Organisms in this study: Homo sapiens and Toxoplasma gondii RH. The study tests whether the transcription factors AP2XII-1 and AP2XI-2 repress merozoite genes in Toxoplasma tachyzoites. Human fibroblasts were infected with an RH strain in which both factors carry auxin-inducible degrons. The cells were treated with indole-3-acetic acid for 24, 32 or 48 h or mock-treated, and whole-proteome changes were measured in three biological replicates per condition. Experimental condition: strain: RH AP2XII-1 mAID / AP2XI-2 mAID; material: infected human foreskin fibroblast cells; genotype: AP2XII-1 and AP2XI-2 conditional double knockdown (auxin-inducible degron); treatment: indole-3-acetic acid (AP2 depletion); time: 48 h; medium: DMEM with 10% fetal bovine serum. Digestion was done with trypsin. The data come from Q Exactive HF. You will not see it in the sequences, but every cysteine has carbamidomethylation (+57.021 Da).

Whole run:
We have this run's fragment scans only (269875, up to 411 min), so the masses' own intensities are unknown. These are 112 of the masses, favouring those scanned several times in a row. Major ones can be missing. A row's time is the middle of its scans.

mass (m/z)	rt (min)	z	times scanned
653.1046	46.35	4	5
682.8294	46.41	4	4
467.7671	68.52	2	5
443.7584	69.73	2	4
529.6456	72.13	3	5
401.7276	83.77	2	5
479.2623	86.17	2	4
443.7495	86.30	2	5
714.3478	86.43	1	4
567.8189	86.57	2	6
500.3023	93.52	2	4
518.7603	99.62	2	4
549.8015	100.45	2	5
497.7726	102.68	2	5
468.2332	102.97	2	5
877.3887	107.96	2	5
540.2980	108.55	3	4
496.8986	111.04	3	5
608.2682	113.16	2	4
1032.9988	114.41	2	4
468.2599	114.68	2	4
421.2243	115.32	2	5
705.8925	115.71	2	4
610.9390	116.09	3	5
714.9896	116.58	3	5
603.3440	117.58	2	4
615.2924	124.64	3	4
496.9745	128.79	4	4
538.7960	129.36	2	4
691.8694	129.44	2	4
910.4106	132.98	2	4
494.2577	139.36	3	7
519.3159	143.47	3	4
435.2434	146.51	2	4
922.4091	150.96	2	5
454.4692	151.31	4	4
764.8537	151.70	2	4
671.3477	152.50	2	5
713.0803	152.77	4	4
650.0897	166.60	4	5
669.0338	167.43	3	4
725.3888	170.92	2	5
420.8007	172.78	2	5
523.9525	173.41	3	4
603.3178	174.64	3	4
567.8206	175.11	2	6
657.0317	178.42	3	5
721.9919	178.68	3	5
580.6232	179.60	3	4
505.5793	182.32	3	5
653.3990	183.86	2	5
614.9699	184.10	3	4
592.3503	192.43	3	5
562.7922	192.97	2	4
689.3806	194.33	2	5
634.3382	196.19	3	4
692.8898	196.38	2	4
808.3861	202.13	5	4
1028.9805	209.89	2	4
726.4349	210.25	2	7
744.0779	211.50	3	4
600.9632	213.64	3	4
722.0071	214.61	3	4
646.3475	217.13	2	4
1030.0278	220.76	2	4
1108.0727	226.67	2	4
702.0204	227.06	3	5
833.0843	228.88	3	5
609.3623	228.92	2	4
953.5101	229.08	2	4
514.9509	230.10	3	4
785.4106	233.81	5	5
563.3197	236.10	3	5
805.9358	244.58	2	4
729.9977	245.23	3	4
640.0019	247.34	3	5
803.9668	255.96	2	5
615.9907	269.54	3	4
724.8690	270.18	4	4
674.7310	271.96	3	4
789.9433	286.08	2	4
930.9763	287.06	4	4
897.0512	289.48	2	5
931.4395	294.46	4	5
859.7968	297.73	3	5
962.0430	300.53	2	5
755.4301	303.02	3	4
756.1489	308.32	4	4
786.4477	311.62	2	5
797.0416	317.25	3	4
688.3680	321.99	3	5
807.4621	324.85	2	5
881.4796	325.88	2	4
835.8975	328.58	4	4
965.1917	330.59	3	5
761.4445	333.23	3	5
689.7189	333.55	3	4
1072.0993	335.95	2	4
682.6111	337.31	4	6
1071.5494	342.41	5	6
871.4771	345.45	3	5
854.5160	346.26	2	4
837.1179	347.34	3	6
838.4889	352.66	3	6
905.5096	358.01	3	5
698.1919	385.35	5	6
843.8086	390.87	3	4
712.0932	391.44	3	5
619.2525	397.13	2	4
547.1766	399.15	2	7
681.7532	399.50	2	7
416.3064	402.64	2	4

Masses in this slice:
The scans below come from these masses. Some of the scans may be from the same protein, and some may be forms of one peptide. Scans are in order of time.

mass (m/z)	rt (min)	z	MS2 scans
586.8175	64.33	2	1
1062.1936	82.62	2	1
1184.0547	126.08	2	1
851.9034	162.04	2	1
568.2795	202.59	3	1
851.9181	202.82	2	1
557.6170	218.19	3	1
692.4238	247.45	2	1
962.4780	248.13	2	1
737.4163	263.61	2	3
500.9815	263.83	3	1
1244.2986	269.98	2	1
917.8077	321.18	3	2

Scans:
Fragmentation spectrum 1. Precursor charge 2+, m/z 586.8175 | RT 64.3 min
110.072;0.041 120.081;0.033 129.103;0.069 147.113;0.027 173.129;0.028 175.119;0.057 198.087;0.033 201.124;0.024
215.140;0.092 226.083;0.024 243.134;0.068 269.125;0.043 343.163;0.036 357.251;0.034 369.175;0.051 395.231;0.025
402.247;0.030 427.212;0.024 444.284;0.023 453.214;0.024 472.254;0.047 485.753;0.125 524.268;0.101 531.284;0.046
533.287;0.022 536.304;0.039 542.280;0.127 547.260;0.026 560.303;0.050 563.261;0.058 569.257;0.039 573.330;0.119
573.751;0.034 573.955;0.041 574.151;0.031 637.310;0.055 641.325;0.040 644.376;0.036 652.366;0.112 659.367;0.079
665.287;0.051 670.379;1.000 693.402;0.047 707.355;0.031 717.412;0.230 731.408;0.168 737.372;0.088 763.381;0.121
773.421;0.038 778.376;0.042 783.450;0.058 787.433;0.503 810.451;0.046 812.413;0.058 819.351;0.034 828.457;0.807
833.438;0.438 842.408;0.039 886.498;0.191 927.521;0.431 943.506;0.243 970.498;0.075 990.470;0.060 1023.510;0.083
Peak annotations: 129.10 y1-H2O, 147.11 y1, 198.09 b3-H2O, 269.13 b4-H2O, 560.30 y5, 659.37 y6, 787.43 y8, 886.50 y9
Assignment: GASAVGAVENAVK
Assignment confidence: strong, 90%
Close rivals: nothing close
Protein: Mitochondrial carrier superfamily protein (BN1205_037630, B6KT43, Toxoplasma gondii)

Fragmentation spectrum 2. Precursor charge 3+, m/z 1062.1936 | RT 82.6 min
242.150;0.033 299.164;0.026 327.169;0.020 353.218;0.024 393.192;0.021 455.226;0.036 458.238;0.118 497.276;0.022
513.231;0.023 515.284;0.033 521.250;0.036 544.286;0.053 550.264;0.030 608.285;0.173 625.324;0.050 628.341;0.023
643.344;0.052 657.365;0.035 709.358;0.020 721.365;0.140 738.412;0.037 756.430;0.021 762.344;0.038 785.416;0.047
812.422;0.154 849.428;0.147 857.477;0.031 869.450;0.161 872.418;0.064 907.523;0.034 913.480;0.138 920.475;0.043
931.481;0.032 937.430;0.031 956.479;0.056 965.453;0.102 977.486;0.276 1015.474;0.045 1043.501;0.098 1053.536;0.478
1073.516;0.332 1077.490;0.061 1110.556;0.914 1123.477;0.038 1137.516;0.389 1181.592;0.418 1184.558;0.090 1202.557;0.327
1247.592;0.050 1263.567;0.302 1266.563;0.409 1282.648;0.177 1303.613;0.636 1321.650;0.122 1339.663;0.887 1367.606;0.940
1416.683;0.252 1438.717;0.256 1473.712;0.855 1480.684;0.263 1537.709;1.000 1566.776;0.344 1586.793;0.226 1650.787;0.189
Peak annotations: no assignments
Assignment: unidentified
Seems to contain ions of: IQSGSLGLTECGAQLSQAM[Oxidation]R/2 at m/z 1062.02, with 242.15 b2, 393.19 y3, 521.25 y4, 608.29 y5, 643.34 b7, 721.37 y6, 756.43 b8, 849.43 y7, 857.48 b9, 977.49 y9, 1137.52 y10, 1266.56 y11, 1367.61 y12, 1480.68 y13, 1537.71 y14, 1650.79 y15

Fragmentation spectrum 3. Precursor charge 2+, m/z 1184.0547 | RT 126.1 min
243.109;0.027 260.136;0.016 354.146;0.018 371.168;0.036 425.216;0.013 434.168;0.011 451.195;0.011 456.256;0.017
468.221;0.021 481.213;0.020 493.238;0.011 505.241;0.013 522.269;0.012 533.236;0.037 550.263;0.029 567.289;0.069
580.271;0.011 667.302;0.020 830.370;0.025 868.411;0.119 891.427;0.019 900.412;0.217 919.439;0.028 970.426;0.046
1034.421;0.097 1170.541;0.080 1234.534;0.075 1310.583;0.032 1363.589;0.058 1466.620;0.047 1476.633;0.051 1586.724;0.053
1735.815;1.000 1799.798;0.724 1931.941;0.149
Peak annotations: no assignments
Assignment: none found
Seems to contain ions of: GANQPVPPELESLGM[Oxidation]YSSSSSGR/2 at m/z 1183.55, with 243.11 b3, 371.17 b4, 468.22 b5, 493.24 y5, 567.29 b6, 580.27 y6, 667.30 y7, 830.37 y8, 1034.42 y10, 1234.53 y12

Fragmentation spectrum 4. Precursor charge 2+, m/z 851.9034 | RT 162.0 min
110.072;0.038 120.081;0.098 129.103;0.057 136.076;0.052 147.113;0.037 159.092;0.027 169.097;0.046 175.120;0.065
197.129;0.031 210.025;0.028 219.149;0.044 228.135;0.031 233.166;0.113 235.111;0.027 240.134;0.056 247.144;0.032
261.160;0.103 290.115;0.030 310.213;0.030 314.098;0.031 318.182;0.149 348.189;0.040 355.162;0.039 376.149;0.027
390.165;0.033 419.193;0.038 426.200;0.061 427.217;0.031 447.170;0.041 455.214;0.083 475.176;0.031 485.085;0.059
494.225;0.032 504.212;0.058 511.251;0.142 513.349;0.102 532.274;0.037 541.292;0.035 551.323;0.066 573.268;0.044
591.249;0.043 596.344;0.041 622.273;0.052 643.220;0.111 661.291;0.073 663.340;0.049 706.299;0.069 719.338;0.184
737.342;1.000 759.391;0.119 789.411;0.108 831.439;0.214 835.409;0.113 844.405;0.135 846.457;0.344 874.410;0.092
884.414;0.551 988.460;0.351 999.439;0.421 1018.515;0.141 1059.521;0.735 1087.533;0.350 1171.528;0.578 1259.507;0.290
Peak annotations: 120.08 imm(F), 129.10 y1-H2O, 136.08 imm(Y), 147.11 y1, 233.17 a2, 261.16 b2, 318.18 b3, 348.19 y3, 390.17 internal PEY, 419.19 internal FGVD, 494.23 y4-NH3, 504.21 internal PEYN, 511.25 y4, 532.27 b5, 622.27 y5-H2O, 719.34 y6-H2O, 737.34 y6, 884.41 y7, 999.44 y8, 1171.53 y10
Assignment: IFGVDTADFPEYNSK
Assignment confidence: very strong, 99%
Close rivals: nothing close
Protein: Bromodomain-containing protein C1450.02 (BN1205_107920, A0A0F7V820, Toxoplasma gondii)

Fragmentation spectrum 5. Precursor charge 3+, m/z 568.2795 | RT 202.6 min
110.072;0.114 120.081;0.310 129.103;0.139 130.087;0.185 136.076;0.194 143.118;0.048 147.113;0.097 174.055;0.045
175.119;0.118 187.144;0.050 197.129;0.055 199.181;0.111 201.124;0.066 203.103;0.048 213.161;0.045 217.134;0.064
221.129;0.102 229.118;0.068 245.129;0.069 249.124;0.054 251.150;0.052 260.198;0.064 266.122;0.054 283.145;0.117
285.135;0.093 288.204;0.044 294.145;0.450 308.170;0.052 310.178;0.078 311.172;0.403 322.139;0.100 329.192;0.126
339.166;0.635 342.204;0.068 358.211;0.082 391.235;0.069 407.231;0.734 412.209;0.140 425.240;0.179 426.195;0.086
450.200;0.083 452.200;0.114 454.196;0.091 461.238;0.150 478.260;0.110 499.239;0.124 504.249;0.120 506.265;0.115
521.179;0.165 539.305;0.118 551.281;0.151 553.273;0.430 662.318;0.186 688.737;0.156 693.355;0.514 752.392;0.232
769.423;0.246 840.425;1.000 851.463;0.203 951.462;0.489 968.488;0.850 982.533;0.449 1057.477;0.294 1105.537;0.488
Peak annotations: 110.07 imm(H), 120.08 imm(F), 129.10 y1-H2O, 130.09 y1-NH3, 147.11 y1, 203.10 b2, 260.20 y2, 412.21 y6-NH3²⁺, 461.24 y3-NH3, 478.26 y3, 553.27 y8²⁺, 693.36 y5, 840.43 y6, 951.46 y7-NH3, 968.49 y7, 1105.54 y8
Assignment: TTFTFHQFSQW[Dioxidation]LK
Assignment confidence: strong, 90%
Close rivals: nothing close
Protein: Lipase maturation factor 2 (LMF2, Q9BU23, Homo sapiens)

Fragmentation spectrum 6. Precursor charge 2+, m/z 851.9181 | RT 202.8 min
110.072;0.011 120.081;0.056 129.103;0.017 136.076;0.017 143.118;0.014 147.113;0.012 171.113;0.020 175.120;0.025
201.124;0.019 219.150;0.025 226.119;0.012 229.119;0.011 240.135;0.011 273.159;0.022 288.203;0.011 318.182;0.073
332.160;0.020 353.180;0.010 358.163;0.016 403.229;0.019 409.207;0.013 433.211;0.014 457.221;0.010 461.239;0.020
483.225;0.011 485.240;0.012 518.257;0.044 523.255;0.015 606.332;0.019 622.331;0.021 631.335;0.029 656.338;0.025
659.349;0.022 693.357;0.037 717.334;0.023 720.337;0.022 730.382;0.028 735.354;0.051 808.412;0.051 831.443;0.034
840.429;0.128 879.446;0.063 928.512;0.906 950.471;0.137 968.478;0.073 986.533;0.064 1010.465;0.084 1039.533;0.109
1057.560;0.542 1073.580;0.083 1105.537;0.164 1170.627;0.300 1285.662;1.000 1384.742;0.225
Same neutral mass as scan 5, in a different charge state and at about the same time. Recurring here: that scan's y1, y5, y6, y7 and y8.
Peak annotations: 110.07 imm(H), 120.08 imm(F), 129.10 y1-H2O, 147.11 y1, 332.16 b3-H2O, 433.21 b4-H2O, 461.24 y3-NH3, 606.33 y4, 693.36 y5, 717.33 b6-H2O, 735.35 b6, 840.43 y6, 950.47 y7-H2O, 968.48 y7, 1010.47 b8, 1105.54 y8
Assignment: TTFTFHQFSQW[Dioxidation]LK
Assignment confidence: strong, 85%
Close rivals: something else [very weak, 15%]
Protein: Lipase maturation factor 2 (LMF2, Q9BU23, Homo sapiens)

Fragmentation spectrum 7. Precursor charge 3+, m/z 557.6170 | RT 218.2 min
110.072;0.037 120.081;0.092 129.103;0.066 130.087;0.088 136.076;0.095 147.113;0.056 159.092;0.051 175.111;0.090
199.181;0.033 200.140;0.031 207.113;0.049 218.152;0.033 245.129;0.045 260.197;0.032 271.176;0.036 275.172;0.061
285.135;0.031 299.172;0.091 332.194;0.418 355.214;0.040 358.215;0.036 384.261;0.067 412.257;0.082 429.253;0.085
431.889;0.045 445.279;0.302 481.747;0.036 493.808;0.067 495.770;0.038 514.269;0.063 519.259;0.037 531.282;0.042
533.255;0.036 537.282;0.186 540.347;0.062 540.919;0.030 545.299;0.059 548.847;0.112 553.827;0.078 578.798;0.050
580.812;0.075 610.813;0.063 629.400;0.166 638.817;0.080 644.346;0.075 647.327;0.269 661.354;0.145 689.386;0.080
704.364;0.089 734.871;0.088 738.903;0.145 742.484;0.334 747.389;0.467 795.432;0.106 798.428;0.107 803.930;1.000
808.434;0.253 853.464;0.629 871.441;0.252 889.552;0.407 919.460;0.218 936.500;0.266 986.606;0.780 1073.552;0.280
Against scan 5, the neutral mass is about 31.99 Da lighter. The peaks in common include that scan's y1 and y2. Moved by the same mass, divided by the ion's charge: that scan's y5 to 661.35, y6 to 808.43, y7 to 936.50, y8 to 1073.55, y8²⁺ to 537.28.
Peak annotations: 110.07 imm(H), 120.08 imm(F), 129.10 y1-H2O, 130.09 y1-NH3, 147.11 y1, 159.09 imm(W), 175.11 a2, 260.20 y2, 429.25 y3-NH3, 537.28 y8²⁺, 610.81 y9²⁺, 644.35 y5-NH3, 661.35 y5, 734.87 y11²⁺, 808.43 y6, 919.46 y7-NH3, 936.50 y7, 1073.55 y8
Assignment: TTFTFHQFSQWLK
Assignment confidence: very strong, 99%
Close rivals: nothing close
Protein: Lipase maturation factor 2 (LMF2, Q9BU23, Homo sapiens)

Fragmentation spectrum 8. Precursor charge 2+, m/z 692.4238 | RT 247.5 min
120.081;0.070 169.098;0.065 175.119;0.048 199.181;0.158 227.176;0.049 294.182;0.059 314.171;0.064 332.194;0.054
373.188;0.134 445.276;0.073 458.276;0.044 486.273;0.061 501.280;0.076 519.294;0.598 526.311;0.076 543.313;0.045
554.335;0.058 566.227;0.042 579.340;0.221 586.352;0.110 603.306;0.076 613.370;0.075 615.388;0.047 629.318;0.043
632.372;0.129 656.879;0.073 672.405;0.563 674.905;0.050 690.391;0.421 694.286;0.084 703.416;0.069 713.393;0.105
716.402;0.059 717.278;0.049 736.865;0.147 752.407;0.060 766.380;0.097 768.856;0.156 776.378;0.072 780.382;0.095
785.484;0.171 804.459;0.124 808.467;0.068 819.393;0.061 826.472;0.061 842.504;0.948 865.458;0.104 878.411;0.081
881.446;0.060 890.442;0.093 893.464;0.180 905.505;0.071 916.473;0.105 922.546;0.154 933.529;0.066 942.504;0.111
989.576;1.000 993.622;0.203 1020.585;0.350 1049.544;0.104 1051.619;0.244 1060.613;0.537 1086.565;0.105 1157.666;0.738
Peak annotations: 120.08 imm(F), 169.10 internal PA, 199.18 a2, 227.18 b2, 332.19 y3, 373.19 internal PAFG, 445.28 y4, 486.27 internal PAFGI, 579.34 y12²⁺, 615.39 y6, 672.41 y7, 785.48 y8, 808.47 b9-H2O, 826.47 b9, 842.50 y9, 989.58 y10, 1060.61 y11, 1157.67 y12
Assignment: ILPAFGIGGILNAK
Assignment confidence: very strong, 99%
Close rivals: nothing close
Protein: Mitochondrial carrier superfamily protein (BN1205_037630, B6KT43, Toxoplasma gondii)

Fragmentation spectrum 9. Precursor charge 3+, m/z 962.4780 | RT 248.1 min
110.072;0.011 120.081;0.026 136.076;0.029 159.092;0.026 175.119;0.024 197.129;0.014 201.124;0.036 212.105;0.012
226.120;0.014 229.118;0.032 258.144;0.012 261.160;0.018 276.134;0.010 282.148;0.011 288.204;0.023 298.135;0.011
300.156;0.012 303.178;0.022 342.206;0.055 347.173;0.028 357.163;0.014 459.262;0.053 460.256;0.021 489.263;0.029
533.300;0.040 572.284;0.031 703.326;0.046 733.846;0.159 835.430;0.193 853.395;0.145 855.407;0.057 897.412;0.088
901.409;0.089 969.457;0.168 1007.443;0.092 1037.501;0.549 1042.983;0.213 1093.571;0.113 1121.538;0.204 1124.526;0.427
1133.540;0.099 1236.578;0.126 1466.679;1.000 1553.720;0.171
Peak annotations: 110.07 imm(H), 120.08 imm(F), 175.12 y1, 201.12 a2, 229.12 b2, 261.16 internal IF, 276.13 internal FGA, 303.18 y3, 342.21 b3, 347.17 internal FAQ, 459.26 y5, 460.26 internal IFAQ, 489.26 b4, 733.85 y15²⁺, 853.40 y8, 969.46 y21²⁺, 1037.50 y10, 1042.98 y22²⁺, 1124.53 y11, 1466.68 y15, 1553.72 y16
Assignment: DIIFAQLFGAANASPSASSPSPCHGVAGR
Assignment confidence: strong, 90%
Close rivals: nothing close
Protein: Mitochondrial carrier superfamily protein (BN1205_037630, B6KT43, Toxoplasma gondii)

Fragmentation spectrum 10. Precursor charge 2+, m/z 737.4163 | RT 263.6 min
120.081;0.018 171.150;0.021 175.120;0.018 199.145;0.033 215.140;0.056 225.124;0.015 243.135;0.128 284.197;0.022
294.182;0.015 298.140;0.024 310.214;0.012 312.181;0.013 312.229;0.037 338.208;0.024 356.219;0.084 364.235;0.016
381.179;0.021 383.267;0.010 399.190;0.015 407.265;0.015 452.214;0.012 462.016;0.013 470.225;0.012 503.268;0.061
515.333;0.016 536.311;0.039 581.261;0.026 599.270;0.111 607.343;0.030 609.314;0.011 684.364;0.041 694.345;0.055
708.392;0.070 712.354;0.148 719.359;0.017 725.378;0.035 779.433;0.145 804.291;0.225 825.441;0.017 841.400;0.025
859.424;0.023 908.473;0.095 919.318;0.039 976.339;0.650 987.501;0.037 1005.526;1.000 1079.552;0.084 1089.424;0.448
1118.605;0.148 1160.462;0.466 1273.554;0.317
Peak annotations: 120.08 imm(F), 215.14 a2, 225.12 b2-H2O, 243.14 b2, 294.18 y2, 298.14 internal PEA, 338.21 b3-H2O, 356.22 b3, 399.19 internal PEAT, 407.27 y3, 470.23 internal PEATA, 503.27 y9²⁺, 536.31 y4, 599.27 internal PEATAE, 607.34 y5, 708.39 y6, 779.43 y7, 908.47 y8, 1005.53 y9, 1118.61 y10
Assignment: ELLLPEATAELFK
Assignment confidence: very strong, 99%
Close rivals: nothing close
Protein: Mitochondrial carrier superfamily protein (BN1205_037630, B6KT43, Toxoplasma gondii)

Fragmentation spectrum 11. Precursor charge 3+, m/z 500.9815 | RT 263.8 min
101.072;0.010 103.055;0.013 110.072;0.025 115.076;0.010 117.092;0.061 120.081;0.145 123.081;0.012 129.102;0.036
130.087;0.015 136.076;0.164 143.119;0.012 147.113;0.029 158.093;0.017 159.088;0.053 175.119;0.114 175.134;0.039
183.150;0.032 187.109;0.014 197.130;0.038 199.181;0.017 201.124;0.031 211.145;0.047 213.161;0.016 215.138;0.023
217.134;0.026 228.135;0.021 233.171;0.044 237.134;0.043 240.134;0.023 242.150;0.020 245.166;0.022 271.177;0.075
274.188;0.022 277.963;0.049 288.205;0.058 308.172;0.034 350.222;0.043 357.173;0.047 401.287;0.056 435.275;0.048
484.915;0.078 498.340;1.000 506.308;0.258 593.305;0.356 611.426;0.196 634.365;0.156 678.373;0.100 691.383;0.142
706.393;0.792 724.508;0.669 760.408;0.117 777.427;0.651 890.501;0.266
Peak annotations: 110.07 imm(H), 158.09 y1-NH3, 175.12 y1, 183.15 internal LP-CO, 211.15 internal LP, 228.14 internal NL, 237.13 b2, 240.13 b4²⁺, 271.18 y2-NH3, 288.21 y2, 350.22 b3, 401.29 y3, 498.34 y4, 593.31 b5, 611.43 y5, 706.39 b6, 724.51 y6, 760.41 b7-NH3, 777.43 b7, 890.50 b8
Assignment: VHLENLALLPLLR
Assignment confidence: very strong, 99%
Close rivals: nothing close
Protein: FG-GAP repeat-containing protein (BN1205_042020, V5AXK1, Toxoplasma gondii)

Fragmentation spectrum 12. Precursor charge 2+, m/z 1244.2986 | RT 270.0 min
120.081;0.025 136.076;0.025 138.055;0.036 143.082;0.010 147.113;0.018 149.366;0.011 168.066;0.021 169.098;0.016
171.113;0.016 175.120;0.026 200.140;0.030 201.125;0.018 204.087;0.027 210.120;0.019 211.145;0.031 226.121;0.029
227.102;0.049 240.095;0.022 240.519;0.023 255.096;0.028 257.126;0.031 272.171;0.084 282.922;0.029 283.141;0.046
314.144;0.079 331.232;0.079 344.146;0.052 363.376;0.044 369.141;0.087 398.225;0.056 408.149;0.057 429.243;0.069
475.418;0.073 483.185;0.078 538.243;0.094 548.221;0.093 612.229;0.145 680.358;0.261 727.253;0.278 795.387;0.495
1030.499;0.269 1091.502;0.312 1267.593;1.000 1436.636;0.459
Peak annotations: no assignments
Assignment: no reliable match

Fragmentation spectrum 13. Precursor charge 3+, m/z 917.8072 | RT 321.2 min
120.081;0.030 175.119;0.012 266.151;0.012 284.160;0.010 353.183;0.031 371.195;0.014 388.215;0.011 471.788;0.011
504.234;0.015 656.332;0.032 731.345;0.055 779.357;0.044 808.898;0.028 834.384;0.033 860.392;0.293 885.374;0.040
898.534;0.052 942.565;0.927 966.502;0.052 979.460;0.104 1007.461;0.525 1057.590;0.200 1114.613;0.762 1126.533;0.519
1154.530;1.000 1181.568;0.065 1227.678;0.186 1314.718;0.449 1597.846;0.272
Peak annotations: 120.08 imm(F), 175.12 y1, 266.15 internal PSV-H2O, 284.16 internal PSV, 371.20 internal PSVS, 471.79 y8²⁺, 504.23 b7²⁺, 731.35 b5, 860.39 b6, 942.57 y8, 979.46 a7, 1007.46 b7, 1057.59 y9, 1114.61 y10, 1126.53 a8, 1154.53 b8, 1314.72 y12
Assignment: RQW[Dioxidation]VEEFFPSVSLGDPTLETLLR
Assignment confidence: very weak, 35%
Close rivals: something else [moderate, 65%]
Protein: Lipase maturation factor 2 (LMF2, Q9BU23, Homo sapiens), if the peptide is right

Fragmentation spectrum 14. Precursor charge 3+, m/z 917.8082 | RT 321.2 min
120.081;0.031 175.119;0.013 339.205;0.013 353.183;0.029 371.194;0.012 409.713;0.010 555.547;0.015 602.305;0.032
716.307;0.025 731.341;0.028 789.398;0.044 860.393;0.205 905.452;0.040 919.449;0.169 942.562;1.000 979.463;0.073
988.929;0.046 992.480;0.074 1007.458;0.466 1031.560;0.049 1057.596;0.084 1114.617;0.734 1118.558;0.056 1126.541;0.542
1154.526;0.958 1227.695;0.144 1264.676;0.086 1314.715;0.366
Peak annotations: 120.08 imm(F), 175.12 y1, 371.19 internal PSVS, 602.31 b4, 731.34 b5, 860.39 b6, 942.56 y8, 979.46 a7, 1007.46 b7, 1057.60 y9, 1114.62 y10, 1154.53 b8, 1227.70 y11, 1314.72 y12
Assignment: RQW[Dioxidation]VEEFFPSVSLGDPTLETLLR
Assignment confidence: strong, 85%
Close rivals: something else [very weak, 15%]
Protein: Lipase maturation factor 2 (LMF2, Q9BU23, Homo sapiens)

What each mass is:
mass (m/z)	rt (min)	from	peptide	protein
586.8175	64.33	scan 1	GASAVGAVENAVK	Mitochondrial carrier superfamily protein (B6KT43)
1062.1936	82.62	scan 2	unknown	-
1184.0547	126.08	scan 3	unknown	-
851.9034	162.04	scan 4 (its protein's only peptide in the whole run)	IFGVDTADFPEYNSK	Bromodomain-containing protein C1450.02 (A0A0F7V820) (rests on one peptide)
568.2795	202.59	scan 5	TTFTFHQFSQW[Dioxidation]LK	LMF2
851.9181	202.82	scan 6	TTFTFHQFSQW[Dioxidation]LK	LMF2
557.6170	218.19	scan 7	TTFTFHQFSQWLK	LMF2
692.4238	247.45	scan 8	ILPAFGIGGILNAK	Mitochondrial carrier superfamily protein (B6KT43)
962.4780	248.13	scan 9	DIIFAQLFGAANASPSASSPSPCHGVAGR	Mitochondrial carrier superfamily protein (B6KT43)
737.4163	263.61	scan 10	ELLLPEATAELFK	Mitochondrial carrier superfamily protein (B6KT43)
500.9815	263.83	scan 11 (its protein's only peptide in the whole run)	VHLENLALLPLLR	FG-GAP repeat-containing protein (V5AXK1) (rests on one peptide)
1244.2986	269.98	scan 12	unknown	-
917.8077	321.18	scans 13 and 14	RQW[Dioxidation]VEEFFPSVSLGDPTLETLLR	LMF2

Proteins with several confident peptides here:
- Scans 1, 8, 9 and 10: 4 peptides of Mitochondrial carrier superfamily protein (BN1205_037630, B6KT43, Toxoplasma gondii). These scans cover residues 176-188, 204-245 and 434-447 of its 461 residues.
- Scans 5, 6, 7 and 14: 2 peptides of Lipase maturation factor 2 (LMF2, Q9BU23, Homo sapiens). These scans cover residues 350-362 and 578-600 of its 707 residues. Scan 13 may belong here too.